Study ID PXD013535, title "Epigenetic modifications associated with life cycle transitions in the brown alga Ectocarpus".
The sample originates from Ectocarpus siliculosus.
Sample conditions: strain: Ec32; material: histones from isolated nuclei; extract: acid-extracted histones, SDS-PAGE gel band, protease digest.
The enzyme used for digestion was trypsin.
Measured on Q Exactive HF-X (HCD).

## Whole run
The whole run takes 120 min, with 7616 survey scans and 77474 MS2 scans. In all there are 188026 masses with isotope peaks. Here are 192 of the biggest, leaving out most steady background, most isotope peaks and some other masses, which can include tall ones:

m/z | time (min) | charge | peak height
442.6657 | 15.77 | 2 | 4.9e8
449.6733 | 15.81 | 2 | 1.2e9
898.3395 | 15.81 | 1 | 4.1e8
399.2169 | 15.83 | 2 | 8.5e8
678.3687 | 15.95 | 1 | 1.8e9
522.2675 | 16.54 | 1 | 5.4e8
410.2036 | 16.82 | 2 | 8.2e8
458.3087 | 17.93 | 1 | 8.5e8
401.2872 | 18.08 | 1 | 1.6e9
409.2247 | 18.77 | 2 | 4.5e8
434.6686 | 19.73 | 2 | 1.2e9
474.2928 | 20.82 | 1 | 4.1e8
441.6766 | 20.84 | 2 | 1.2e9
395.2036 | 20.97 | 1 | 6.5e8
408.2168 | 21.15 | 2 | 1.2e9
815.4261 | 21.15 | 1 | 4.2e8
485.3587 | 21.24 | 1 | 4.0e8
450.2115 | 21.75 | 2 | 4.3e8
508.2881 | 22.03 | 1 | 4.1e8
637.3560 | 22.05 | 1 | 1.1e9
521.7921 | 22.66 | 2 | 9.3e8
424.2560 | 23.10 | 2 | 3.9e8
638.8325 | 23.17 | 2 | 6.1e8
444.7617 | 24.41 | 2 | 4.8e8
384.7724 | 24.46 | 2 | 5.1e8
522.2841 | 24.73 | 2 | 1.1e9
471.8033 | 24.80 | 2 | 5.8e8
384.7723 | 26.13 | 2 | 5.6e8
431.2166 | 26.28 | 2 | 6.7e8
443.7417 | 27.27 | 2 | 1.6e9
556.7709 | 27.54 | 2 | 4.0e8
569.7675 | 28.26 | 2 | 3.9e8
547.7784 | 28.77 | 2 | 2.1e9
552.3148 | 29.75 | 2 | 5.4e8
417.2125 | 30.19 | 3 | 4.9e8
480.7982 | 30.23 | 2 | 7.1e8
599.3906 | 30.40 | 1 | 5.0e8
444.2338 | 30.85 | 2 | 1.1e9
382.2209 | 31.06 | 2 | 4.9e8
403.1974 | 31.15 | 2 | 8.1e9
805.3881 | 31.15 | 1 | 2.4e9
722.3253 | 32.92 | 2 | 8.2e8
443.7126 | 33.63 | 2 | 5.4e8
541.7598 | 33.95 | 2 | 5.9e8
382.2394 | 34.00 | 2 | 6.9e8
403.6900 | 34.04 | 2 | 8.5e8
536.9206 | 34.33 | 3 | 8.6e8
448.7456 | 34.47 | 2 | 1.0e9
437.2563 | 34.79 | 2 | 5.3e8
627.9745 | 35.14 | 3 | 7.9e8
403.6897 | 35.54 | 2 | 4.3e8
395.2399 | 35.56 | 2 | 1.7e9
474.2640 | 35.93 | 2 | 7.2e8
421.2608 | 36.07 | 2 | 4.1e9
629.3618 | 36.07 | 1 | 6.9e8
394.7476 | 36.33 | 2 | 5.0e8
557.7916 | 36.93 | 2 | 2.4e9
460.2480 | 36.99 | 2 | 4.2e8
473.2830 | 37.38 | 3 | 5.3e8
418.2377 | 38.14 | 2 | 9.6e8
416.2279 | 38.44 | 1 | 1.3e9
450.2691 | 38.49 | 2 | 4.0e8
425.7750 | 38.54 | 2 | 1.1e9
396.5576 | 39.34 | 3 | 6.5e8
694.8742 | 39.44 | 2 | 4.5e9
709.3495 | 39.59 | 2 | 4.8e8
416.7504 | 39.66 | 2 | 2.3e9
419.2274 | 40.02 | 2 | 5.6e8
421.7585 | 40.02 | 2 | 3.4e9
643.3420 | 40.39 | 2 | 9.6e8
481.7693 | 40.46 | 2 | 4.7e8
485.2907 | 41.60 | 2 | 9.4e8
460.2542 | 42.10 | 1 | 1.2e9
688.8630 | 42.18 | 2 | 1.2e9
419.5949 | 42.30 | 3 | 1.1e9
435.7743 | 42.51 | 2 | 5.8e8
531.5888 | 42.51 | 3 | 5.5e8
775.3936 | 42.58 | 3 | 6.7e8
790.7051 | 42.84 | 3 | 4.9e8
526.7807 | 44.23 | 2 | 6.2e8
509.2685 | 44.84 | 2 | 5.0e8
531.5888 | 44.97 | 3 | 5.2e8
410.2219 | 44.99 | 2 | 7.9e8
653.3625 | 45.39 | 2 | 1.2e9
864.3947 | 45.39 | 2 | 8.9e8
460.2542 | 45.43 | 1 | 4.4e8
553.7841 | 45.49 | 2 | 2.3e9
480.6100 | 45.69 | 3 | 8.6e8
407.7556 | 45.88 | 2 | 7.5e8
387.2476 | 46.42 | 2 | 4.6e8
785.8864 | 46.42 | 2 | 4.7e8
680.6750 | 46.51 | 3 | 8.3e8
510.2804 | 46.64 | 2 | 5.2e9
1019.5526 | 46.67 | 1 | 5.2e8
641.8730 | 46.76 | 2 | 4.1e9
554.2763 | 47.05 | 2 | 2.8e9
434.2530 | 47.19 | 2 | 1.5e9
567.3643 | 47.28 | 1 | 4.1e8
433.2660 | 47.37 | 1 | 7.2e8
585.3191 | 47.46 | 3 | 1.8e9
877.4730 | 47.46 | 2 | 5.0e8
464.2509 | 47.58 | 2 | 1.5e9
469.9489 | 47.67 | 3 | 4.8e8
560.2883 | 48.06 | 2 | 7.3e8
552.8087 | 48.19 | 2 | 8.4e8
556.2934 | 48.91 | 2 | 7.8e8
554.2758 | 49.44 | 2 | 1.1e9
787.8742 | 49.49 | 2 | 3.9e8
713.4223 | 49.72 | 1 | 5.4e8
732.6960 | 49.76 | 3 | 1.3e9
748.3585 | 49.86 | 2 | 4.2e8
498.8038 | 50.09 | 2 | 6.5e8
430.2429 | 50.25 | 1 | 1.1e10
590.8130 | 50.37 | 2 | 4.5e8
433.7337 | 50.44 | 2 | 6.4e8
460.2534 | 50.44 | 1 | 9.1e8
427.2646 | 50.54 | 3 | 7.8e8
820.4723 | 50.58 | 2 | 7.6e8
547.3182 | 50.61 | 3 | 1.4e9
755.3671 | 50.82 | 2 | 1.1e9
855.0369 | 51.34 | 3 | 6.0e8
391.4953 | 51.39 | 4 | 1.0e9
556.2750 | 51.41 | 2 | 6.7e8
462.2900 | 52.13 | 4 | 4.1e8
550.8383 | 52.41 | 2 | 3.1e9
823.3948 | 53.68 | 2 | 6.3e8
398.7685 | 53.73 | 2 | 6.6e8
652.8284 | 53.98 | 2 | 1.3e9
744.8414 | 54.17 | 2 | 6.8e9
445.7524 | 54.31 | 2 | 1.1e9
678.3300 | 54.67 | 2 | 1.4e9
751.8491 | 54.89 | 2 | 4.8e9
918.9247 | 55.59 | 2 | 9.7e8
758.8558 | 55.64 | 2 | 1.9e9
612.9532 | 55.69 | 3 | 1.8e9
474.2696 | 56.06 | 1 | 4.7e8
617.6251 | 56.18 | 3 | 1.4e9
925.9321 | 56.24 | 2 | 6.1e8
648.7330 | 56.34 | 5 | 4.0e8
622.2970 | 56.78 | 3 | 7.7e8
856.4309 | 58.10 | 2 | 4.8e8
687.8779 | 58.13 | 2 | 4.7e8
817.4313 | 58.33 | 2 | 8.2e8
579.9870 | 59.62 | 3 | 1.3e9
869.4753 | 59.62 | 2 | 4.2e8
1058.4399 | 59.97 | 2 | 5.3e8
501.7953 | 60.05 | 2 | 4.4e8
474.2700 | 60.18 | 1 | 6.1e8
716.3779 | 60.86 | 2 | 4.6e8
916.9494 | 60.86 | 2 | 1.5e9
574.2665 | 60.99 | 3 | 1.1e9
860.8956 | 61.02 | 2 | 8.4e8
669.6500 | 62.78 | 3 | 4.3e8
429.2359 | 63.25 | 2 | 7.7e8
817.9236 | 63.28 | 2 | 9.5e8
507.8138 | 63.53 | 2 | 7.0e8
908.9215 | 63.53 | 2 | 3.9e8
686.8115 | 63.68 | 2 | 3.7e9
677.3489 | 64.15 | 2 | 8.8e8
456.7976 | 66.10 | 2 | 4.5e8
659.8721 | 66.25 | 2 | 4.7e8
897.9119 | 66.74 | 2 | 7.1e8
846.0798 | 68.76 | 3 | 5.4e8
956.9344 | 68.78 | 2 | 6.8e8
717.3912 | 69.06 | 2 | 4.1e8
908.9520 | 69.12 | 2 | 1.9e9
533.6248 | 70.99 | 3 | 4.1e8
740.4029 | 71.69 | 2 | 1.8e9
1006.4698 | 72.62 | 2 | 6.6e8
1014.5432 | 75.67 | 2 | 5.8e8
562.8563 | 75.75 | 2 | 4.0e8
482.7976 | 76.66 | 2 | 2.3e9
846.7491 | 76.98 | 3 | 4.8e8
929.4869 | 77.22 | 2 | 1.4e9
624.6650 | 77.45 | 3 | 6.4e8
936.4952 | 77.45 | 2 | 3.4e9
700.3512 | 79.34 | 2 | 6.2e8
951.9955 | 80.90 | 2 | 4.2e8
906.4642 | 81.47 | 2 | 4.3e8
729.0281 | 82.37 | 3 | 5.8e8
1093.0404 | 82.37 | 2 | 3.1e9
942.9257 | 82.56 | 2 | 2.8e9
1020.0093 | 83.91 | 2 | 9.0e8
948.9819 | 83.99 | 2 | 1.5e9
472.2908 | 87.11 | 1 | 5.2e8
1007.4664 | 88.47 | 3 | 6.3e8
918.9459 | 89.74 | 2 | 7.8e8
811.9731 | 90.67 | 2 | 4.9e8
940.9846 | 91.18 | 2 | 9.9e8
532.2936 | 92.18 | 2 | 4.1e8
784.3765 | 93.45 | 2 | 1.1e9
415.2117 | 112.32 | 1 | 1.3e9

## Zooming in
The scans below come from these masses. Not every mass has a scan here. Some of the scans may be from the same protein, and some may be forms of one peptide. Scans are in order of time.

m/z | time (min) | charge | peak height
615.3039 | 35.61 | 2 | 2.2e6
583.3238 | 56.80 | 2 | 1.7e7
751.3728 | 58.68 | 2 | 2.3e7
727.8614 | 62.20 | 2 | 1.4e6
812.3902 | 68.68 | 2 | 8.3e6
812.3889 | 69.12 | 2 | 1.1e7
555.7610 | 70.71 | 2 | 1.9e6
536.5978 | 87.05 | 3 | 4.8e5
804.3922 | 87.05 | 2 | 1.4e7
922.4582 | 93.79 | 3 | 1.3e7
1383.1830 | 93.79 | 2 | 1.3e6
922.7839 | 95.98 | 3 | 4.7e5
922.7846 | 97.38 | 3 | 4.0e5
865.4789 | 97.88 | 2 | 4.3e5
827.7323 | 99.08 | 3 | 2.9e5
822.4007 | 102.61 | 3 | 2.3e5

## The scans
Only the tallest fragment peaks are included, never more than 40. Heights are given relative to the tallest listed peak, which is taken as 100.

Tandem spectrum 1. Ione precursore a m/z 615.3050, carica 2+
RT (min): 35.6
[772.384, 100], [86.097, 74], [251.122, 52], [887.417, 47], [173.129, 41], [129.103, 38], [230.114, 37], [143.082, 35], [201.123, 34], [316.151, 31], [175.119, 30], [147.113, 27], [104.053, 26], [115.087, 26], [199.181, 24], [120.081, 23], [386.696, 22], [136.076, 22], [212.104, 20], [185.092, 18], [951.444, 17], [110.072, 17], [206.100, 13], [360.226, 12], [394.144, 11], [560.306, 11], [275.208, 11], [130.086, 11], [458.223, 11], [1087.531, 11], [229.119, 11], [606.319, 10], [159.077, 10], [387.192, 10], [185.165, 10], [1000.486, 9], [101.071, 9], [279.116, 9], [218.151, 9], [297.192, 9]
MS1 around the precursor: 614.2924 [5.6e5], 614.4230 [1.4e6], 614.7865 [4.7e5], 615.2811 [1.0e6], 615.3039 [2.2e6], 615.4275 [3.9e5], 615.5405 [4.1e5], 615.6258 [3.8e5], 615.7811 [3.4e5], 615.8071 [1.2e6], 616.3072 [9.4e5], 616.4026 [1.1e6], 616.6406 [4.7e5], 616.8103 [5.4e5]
Peaks accounted for: y1 147.113, y4 360.226, y6 560.306, y8 772.384, y8 2+ 386.696, y9 887.417, y10 1000.486, y11 1087.531, b2 143.082, b3 230.114, b5 458.223, y1-H2O 129.103, y1-NH3 130.086, b3-H2O 212.104, a2 115.087, internal AS 159.077, internal SL-CO 173.129, internal SL 201.123, internal LD 229.119, internal SLD 316.151, immonium L/I 86.097
Best match: AASLDPDAEGGVK - 99%

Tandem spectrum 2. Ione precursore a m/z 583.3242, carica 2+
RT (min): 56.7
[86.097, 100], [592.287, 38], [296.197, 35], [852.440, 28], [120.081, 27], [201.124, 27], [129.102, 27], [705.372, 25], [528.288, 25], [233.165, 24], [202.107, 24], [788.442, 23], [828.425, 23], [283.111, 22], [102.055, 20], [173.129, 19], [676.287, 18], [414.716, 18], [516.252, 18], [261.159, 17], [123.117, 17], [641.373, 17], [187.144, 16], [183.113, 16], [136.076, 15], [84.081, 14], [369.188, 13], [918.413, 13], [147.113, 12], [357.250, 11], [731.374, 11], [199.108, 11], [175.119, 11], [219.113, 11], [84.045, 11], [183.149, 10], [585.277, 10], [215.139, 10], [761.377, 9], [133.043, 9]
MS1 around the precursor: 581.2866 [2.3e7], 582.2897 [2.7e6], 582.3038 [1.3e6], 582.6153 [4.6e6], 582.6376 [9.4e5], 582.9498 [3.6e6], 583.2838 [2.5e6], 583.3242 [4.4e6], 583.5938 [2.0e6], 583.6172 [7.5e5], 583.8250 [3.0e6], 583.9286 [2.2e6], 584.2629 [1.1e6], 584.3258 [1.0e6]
Peaks accounted for: y1 175.119, y6 592.287, y7 705.372, y8 852.440, b2 201.124, y6-CH4SO 528.288, y7-CH4SO 641.373, y8-CH4SO 788.442, b2-H2O 183.113, b3-H2O 296.197, a2 173.129, internal TI-CO 187.144, internal TI 215.139, internal IF-CO 233.165, internal IF 261.159, immonium L/I 86.097, immonium F 120.081
Best match: VTIFIGM[+15.9949]AAAR - 99%

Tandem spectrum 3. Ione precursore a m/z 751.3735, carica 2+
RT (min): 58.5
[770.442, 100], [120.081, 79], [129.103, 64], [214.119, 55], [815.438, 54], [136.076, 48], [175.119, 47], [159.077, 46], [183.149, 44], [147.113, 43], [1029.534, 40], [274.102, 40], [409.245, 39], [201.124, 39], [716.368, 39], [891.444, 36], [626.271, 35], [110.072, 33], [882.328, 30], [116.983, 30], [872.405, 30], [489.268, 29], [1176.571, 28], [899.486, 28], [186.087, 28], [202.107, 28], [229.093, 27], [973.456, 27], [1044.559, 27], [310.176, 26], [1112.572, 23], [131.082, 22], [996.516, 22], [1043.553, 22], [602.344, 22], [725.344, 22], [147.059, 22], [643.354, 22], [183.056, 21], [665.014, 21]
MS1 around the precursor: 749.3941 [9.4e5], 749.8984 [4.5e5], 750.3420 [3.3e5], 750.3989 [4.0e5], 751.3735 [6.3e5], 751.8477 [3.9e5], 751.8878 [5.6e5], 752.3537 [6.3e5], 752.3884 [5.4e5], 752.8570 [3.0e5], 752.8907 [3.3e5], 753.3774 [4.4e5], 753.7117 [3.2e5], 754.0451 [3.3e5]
Peaks accounted for: y1 147.113, y5 489.268, y8 770.442, y9 899.486, b2 159.077, b3 274.102, y1-H2O 129.103, a2 131.082
Best match: TGDESLEPALGIDGK - 99%
Likely co-fragmented peptide: GGVIM[+15.9949]DVVNVEQAR (2+, m/z 751.89): y1 175.119, b3 214.119, y6 716.368, y7 815.438, y9 1029.534, y10 1176.571

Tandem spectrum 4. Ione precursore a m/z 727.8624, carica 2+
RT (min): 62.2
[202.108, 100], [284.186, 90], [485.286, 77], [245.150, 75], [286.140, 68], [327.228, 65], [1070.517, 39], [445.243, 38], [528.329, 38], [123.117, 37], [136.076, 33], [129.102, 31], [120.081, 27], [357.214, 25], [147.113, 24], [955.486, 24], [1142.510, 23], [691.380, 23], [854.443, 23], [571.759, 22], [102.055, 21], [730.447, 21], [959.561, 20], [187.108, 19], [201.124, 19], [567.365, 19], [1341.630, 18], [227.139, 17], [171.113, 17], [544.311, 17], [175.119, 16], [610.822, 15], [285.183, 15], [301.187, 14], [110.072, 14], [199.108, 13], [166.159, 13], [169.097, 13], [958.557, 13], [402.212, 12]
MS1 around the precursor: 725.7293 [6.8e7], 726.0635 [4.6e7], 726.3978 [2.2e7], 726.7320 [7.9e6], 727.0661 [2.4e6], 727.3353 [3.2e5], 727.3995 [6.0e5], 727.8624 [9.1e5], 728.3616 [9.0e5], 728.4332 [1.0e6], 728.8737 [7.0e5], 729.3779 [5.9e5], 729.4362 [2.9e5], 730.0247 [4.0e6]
Peaks accounted for: y1 147.113, y3 301.187, y5 445.243, y6 544.311, y7 691.380, y8 854.443, y9 955.486, y10 1070.517, y13 1341.630, b2 171.113, b3 286.140, y1-H2O 129.102, y2-NH3 227.139, immonium F 120.081, immonium Y 136.076
Best match: IGDVDTYFVGSGPK - 99%

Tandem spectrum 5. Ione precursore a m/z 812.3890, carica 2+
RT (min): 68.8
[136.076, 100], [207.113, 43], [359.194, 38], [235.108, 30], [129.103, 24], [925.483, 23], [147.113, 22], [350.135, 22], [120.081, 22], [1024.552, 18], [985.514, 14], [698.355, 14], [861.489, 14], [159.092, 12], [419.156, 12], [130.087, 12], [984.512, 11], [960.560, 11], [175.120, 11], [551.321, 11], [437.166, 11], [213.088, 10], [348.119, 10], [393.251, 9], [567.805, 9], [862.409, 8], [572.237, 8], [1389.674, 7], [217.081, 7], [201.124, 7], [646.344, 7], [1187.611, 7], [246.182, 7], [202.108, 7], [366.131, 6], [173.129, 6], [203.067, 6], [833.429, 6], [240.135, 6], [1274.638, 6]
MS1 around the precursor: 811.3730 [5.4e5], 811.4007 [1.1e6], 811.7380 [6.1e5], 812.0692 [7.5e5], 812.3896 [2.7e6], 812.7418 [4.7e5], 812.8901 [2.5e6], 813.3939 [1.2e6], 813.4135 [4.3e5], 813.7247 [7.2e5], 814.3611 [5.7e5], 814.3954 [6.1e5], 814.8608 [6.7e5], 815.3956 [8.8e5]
Peaks accounted for: y1 147.113, y2 246.182, y3 393.251, y5 551.321, y6 698.355, y8 925.483, y9 1024.552, y10 1187.611, y11 1274.638, y12 1389.674, b2 235.108, b3 350.135, b4 437.166, y1-H2O 129.103, y1-NH3 130.087, y8-CH4SO 861.489, b4-H2O 419.156, a2 207.113, internal DS 203.067, internal DSY-H2O 348.119, internal DSY 366.131, immonium F 120.081, immonium Y 136.076
Best match: YADSYVNIM[+15.9949]SAFVK - 99%

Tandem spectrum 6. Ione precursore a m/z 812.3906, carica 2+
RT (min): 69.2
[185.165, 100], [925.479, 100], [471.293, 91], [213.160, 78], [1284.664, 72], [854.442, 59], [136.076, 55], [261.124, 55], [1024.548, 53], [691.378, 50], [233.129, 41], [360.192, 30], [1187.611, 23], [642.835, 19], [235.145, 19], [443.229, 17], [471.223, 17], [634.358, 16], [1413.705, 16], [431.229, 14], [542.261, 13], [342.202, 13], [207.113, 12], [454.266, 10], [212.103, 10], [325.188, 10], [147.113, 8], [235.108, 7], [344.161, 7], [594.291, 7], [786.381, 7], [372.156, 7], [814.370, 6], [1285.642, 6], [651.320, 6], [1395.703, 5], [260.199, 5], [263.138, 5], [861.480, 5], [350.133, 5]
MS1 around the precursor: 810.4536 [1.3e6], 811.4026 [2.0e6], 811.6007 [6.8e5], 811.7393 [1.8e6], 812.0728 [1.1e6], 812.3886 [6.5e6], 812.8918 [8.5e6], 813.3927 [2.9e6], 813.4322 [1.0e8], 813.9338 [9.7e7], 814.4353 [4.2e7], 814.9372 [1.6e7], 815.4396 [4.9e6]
The same precursor as scan 5 and at about the same time. Shared peaks include that scan's b2, b3, y1, y8, y9 and y10.
Peaks accounted for: y1 147.113, y8 925.479, y9 1024.548, y10 1187.611, b2 235.108, b3 350.133, y6-CH4SO 634.358, y8-CH4SO 861.480, a2 207.113, immonium Y 136.076
Best match: YADSYVNIM[+15.9949]SAFVK - 90%

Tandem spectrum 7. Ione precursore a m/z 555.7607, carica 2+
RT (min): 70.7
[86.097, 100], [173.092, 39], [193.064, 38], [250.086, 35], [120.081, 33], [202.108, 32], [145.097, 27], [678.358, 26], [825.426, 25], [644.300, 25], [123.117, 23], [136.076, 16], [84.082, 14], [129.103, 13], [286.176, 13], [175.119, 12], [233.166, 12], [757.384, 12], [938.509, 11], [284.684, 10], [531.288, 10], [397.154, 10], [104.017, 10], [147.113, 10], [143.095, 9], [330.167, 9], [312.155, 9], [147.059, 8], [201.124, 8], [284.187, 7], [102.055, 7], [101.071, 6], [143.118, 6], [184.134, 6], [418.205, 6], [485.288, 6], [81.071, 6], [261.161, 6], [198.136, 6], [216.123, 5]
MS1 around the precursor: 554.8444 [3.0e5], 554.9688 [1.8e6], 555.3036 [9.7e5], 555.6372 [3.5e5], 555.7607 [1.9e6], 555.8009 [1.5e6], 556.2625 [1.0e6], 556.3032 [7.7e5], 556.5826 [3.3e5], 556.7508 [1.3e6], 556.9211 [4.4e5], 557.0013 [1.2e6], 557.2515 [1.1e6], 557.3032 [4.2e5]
Peaks accounted for: y1 193.064, y2 250.086, y3 397.154, b2 201.124, b3 330.167, b3-H2O 312.155, immonium L/I 86.097, immonium E 102.055, immonium F 120.081
Best match: ISEIAAEFGC[+71.0371] - 90%

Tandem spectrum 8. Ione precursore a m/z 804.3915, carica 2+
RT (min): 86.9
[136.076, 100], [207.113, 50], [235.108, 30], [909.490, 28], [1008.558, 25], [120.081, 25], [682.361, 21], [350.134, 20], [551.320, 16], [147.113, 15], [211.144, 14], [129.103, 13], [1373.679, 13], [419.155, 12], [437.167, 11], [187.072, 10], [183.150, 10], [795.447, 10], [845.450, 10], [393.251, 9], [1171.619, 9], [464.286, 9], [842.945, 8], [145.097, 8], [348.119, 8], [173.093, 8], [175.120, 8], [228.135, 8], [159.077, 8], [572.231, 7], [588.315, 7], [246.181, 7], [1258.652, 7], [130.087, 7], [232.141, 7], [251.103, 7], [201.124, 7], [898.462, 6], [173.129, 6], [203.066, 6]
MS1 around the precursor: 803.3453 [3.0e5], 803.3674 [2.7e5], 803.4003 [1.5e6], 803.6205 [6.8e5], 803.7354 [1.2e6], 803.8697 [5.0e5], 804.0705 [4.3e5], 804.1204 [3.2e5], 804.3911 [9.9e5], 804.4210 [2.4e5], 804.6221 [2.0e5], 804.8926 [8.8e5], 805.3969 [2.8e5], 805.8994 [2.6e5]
Against scan 5, the neutral mass is about 16.00 Da lighter. Shared peaks include scan 5's b2, b3, b4, y1, y2, y3 and y5. Shifted by that mass: scan 5's y6 to 682.361, y8 to 909.490, y9 to 1008.558, y10 to 1171.619, y11 to 1258.652.
Peaks accounted for: y1 147.113, y2 246.181, y3 393.251, y4 464.286, y5 551.320, y6 682.361, y7 795.447, y8 909.490, y9 1008.558, y10 1171.619, y11 1258.652, y12 1373.679, b2 235.108, b3 350.134, b4 437.167, y1-H2O 129.103, y1-NH3 130.087, b4-H2O 419.155, a2 207.113, internal SA 159.077, internal AD 187.072, internal DS 203.066, internal NI 228.135, internal SY 251.103, immonium F 120.081, immonium Y 136.076
Best match: YADSYVNIMSAFVK - 99%

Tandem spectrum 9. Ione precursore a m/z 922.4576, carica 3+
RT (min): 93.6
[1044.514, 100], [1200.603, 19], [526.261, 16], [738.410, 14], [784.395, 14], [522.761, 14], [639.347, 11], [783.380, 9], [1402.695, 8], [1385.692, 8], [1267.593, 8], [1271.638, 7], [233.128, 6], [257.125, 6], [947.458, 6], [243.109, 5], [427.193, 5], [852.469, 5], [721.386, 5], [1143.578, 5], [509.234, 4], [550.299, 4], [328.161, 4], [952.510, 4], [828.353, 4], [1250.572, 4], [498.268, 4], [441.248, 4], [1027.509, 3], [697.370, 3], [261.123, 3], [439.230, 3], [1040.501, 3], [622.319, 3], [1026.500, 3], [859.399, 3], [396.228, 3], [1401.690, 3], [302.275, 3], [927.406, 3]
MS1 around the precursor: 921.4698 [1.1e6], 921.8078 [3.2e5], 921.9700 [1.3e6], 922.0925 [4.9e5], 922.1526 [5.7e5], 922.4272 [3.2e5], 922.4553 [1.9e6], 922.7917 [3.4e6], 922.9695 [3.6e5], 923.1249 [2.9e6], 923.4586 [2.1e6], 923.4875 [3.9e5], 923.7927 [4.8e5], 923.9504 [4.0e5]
Peaks accounted for: y4 550.299, y5 697.370, y6 784.395, y7 947.458, y8 1044.514, y8 2+ 522.761, y9 1143.578, y10 1200.603, y11 1271.638, y12 1385.692, b4 427.193, b5 526.261, b6 639.347, b7 738.410, b8 852.469, b12 1267.593, y8-H2O 1026.500, b5-NH3 509.234, b6-NH3 622.319, b7-NH3 721.386, b12-NH3 1250.572, a5 498.268, internal PY-CO 233.128, internal QN 243.109, internal PY 261.123, internal VNN 328.161, internal PQNV 439.230, internal LVNN 441.248, y8-H2O isotope 1027.509
Best match: SPQNVLVNNEDGLNAGVPYSFFLDR - 99%

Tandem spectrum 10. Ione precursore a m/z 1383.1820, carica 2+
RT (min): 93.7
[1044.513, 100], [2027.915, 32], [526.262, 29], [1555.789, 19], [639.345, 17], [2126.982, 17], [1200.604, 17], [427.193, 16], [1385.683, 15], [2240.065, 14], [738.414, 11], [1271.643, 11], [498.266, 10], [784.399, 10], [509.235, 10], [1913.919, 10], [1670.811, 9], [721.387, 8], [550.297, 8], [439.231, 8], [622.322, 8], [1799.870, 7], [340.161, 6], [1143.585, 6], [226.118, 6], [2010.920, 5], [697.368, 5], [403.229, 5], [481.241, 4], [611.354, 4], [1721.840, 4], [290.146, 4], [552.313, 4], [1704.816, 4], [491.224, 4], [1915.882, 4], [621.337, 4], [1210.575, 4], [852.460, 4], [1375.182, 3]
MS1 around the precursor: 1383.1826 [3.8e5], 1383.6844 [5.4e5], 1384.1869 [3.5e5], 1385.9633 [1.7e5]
The same neutral mass as scan 9, at another charge and at about the same time. The peaks in common include that scan's y4, y5, y6, y8, y9, y10, y11 and y12.
Peaks accounted for: y2 290.146, y3 403.229, y4 550.297, y5 697.368, y6 784.399, y8 1044.513, y9 1143.585, y10 1200.604, y11 1271.643, y12 1385.683, y14 1555.789, y15 1670.811, y16 1799.870, y17 1913.919, b4 427.193, b5 526.262, b6 639.345, b7 738.414, b8 852.460, b11 1210.575, b17 1721.840, y18-NH3 2010.920, b5-NH3 509.235, b6-H2O 621.337, b6-NH3 622.322, b7-NH3 721.387, b17-NH3 1704.816, a5 498.266, a6 611.354, internal PQ 226.118, internal PQN 340.161, internal PQNV 439.231, internal PQNVL 552.313
Best match: SPQNVLVNNEDGLNAGVPYSFFLDR - 99%

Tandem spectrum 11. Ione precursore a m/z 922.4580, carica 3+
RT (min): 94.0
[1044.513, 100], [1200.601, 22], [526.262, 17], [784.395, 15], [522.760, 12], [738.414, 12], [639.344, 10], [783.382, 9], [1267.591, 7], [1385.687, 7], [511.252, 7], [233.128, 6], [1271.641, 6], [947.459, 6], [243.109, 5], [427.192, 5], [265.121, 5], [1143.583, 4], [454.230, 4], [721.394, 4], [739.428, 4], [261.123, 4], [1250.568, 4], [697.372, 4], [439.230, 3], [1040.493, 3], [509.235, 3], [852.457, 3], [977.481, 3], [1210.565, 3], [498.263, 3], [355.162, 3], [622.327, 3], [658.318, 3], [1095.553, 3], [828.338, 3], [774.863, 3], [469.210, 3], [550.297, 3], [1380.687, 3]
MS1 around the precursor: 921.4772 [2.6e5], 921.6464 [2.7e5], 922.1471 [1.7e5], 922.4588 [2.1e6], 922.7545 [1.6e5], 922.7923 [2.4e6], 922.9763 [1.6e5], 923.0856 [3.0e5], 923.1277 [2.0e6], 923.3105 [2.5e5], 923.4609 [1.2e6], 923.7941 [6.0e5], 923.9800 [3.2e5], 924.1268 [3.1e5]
The same precursor as scan 9 and at about the same time. Shared peaks include scan 9's y6, y7, y8, y8 2+, y9, y10, y11 and y12.
Peaks accounted for: y4 550.297, y5 697.372, y6 784.395, y7 947.459, y8 1044.513, y8 2+ 522.760, y9 1143.583, y10 1200.601, y11 1271.641, y12 1385.687, b4 427.192, b5 526.262, b6 639.344, b7 738.414, b8 852.457, b10 1095.553, b11 1210.565, b12 1267.591, b13 1380.687, b5-NH3 509.235, b6-NH3 622.327, b7-NH3 721.394, b12-NH3 1250.568, a5 498.263, internal PY-CO 233.128, internal QN 243.109, internal PY 261.123, internal PQNV 439.230
Best match: SPQNVLVNNEDGLNAGVPYSFFLDR - 99%

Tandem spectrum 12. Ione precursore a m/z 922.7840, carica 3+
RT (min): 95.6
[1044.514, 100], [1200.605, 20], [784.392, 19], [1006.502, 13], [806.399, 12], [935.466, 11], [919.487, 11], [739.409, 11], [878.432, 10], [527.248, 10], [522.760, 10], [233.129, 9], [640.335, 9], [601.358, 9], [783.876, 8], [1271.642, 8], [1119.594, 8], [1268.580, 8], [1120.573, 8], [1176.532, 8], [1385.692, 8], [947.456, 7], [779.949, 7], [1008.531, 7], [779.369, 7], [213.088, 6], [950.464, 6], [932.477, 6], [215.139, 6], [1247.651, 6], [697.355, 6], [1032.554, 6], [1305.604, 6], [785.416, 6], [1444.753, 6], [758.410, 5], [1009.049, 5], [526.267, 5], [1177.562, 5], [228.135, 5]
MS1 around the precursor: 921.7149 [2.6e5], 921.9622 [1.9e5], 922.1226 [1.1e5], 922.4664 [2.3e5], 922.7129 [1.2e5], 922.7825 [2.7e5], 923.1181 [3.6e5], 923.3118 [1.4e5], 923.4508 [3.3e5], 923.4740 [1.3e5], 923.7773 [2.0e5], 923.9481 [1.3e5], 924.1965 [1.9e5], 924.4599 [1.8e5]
Compared with scan 11, this peptide measures about 0.98 Da heavier. Recurring here: scan 11's y6, y7, y8, y8 2+, y10, y11 and y12. Shifted by that mass: that scan's b5 to 527.248, b6 to 640.335, b7 to 739.409, b12 to 1268.580.
Peaks accounted for: y5 697.355, y6 784.392, y7 947.456, y8 1044.514, y8 2+ 522.760, y10 1200.605, y11 1271.642, y12 1385.692, y20 2+ 1120.573, b5 527.248, b6 640.335, b7 739.409, b12 1268.580, b9-NH3 950.464, internal LN 228.135
Best match: SPQN[+0.9840]VLVNNEDGLNAGVPYSFFLDR - 55%; SPQ[+0.9840]NVLVNNEDGLNAGVPYSFFLDR - 30%

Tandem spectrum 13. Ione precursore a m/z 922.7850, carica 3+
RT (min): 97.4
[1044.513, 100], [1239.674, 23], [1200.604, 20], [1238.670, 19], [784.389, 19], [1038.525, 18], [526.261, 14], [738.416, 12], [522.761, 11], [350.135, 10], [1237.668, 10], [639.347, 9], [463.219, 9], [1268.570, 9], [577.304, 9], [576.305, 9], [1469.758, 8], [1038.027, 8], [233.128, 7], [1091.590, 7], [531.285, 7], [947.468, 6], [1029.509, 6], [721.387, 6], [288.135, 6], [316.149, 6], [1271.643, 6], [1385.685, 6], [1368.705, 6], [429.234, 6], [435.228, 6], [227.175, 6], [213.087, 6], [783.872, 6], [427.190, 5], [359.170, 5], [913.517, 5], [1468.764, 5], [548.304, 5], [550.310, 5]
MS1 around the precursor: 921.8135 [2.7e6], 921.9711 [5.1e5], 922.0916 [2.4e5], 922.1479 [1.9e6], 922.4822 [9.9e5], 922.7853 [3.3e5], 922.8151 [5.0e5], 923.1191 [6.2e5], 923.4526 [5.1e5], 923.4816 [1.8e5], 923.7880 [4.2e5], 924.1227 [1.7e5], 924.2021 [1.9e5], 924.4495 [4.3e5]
Peaks accounted for: y6 784.389, y7 947.468, y8 1044.513, y8 2+ 522.761, y10 1200.604, y11 1271.643, y12 1385.685, b4 427.190, b5 526.261, b6 639.347, b7 738.416, b12 1268.570, b7-NH3 721.387
Best match: SPQNVLVNN[+0.9840]EDGLNAGVPYSFFLDR - 50%; SPQNVLVN[+0.9840]NEDGLNAGVPYSFFLDR - 35%

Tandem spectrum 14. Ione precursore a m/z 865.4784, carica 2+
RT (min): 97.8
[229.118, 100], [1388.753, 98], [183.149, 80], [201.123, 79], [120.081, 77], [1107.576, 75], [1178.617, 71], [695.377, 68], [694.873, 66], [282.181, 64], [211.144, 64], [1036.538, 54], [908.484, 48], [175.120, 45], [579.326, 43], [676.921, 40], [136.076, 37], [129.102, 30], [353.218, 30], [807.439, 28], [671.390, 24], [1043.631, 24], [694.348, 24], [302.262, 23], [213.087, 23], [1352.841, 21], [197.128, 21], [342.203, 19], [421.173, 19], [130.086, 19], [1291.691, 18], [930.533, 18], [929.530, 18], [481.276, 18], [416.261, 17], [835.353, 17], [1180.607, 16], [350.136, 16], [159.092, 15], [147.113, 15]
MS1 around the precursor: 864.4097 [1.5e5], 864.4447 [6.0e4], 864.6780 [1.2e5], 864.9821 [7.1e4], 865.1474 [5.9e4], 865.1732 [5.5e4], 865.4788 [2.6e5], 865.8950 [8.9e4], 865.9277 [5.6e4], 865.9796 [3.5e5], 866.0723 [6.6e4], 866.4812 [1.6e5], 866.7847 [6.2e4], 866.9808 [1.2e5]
Peaks accounted for: y1 175.120, y3 416.261, y4 579.326, y5 694.348, y6 807.439, y7 908.484, y8 1036.538, y9 1107.576, y10 1178.617, y11 1291.691, y12 1388.753, y12 2+ 694.873, b2 229.118, b3 342.203, a2 201.123, internal LP-CO 183.149, internal LP 211.144, internal PLA 282.181, internal PLAA 353.218, internal PLAAQ 481.276, immonium Y 136.076, y12 2+ isotope 695.377
Best match: DLLPLAAQTIDYLQR - 99%

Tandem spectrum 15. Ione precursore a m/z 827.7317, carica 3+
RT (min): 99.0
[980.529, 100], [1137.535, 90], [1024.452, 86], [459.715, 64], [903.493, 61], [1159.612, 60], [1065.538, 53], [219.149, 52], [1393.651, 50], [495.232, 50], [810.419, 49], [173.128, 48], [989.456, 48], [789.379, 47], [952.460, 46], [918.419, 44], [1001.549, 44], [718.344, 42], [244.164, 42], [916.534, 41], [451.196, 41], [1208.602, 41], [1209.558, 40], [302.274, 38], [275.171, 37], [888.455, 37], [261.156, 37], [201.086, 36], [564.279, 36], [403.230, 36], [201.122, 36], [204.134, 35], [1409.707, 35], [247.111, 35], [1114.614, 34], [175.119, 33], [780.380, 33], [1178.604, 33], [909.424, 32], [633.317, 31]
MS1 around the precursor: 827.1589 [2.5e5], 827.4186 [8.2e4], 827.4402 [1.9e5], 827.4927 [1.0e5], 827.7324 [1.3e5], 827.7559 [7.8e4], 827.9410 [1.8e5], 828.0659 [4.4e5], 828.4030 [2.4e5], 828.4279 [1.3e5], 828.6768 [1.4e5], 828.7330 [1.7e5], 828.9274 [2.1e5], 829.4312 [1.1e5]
Peaks accounted for: y2 204.134, y3 275.171, y5 403.230, y7 633.317, y8 780.380, y9 909.424, y10 1024.452, y11 1137.535, y14 1393.651, b2 247.111, b7 718.344, b8 789.379, b9 918.419, b10 989.456
Best match: VM[+15.9949]VETAAAEAVGQALDEFTEGAAGK - 99%
Likely co-fragmented peptide: GLTGFLLM[+15.9949]QLLEM[+15.9949]R (2+, m/z 827.44): y1 175.119, y3 451.196, y4 564.279, y7 952.460, y8 1065.538

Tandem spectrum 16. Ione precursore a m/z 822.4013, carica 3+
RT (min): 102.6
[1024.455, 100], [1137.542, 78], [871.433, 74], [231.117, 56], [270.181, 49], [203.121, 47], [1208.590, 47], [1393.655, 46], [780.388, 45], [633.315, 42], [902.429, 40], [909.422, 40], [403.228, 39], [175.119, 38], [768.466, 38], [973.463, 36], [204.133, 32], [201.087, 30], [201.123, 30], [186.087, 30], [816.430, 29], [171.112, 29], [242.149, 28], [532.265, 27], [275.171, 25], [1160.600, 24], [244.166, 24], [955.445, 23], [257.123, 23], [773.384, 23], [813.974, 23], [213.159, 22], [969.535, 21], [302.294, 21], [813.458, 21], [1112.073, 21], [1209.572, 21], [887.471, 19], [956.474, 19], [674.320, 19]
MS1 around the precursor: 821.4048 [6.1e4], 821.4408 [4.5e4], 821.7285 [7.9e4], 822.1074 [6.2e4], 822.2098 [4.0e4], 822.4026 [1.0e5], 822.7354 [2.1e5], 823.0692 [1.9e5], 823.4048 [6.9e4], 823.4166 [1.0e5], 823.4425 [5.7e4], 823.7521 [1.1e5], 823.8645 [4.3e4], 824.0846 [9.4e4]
Relative to scan 15, this peptide measures about 15.99 Da lighter. Shared peaks include scan 15's y3, y5, y7, y8, y9, y10, y11 and y14. Moved by the same mass: that scan's b2 to 231.117, b8 to 773.384, b9 to 902.429, b10 to 973.463.
Peaks accounted for: y2 204.133, y3 275.171, y5 403.228, y6 532.265, y7 633.315, y8 780.388, y9 909.422, y10 1024.455, y11 1137.542, y12 1208.590, y14 1393.655, b2 231.117, b8 773.384, b9 902.429, b10 973.463, b10-H2O 955.445, a2 203.121, internal AV 171.112, internal GQ 186.087, internal AE 201.087, internal GQA 257.123
Best match: VMVETAAAEAVGQALDEFTEGAAGK - 99%

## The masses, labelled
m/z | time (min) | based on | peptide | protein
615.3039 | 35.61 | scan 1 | AASLDPDAEGGVK | Dienelactone hydrolase domain-containing protein (D7FRF8)
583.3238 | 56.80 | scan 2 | VTIFIGM[+15.9949]AAAR | Inositol 2-dehydrogenase (D7FTB5)
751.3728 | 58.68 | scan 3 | TGDESLEPALGIDGK | Inositol 2-dehydrogenase (D7FTB5)
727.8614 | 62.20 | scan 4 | IGDVDTYFVGSGPK | Dienelactone hydrolase domain-containing protein (D7FRF8)
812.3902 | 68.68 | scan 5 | YADSYVNIM[+15.9949]SAFVK | Inositol 2-dehydrogenase (D7FTB5)
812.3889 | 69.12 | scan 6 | YADSYVNIM[+15.9949]SAFVK | Inositol 2-dehydrogenase (D7FTB5)
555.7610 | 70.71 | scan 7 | ISEIAAEFGC[+71.0371] | Inositol 2-dehydrogenase (D7FTB5)
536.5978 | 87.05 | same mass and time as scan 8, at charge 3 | YADSYVNIMSAFVK | Inositol 2-dehydrogenase (D7FTB5)
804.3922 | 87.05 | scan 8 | YADSYVNIMSAFVK | Inositol 2-dehydrogenase (D7FTB5)
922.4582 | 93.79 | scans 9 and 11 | SPQNVLVNNEDGLNAGVPYSFFLDR | Inositol 2-dehydrogenase (D7FTB5)
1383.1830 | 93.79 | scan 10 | SPQNVLVNNEDGLNAGVPYSFFLDR | Inositol 2-dehydrogenase (D7FTB5)
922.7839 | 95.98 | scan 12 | SPQN[+0.9840]VLVNNEDGLNAGVPYSFFLDR (site uncertain) | Inositol 2-dehydrogenase (D7FTB5)
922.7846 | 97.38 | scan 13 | SPQNVLVNN[+0.9840]EDGLNAGVPYSFFLDR (site uncertain) | Inositol 2-dehydrogenase (D7FTB5)
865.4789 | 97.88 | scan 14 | DLLPLAAQTIDYLQR | NADK
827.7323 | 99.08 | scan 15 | VM[+15.9949]VETAAAEAVGQALDEFTEGAAGK | NADK
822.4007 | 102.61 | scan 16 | VMVETAAAEAVGQALDEFTEGAAGK | NADK

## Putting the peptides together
- Scans 1 and 4: 2 peptides of Dienelactone hydrolase domain-containing protein (Esi_0214_0012, D7FRF8). These scans cover residues 26-39 and 141-153 of its 245 residues.
- Scans 2, 3, 5, 6, 7, 8, 9, 10, 11, 12 and 13: 5 peptides of Inositol 2-dehydrogenase (Esi_0249_0030, D7FTB5). These scans cover residues 305-343, 347-372 and 382-391 of its 391 residues.
- Scans 14, 15 and 16: 2 peptides of NAD(+) kinase (NADK, D8LIF0). These scans cover residues 243-257 and 263-287 of its 471 residues.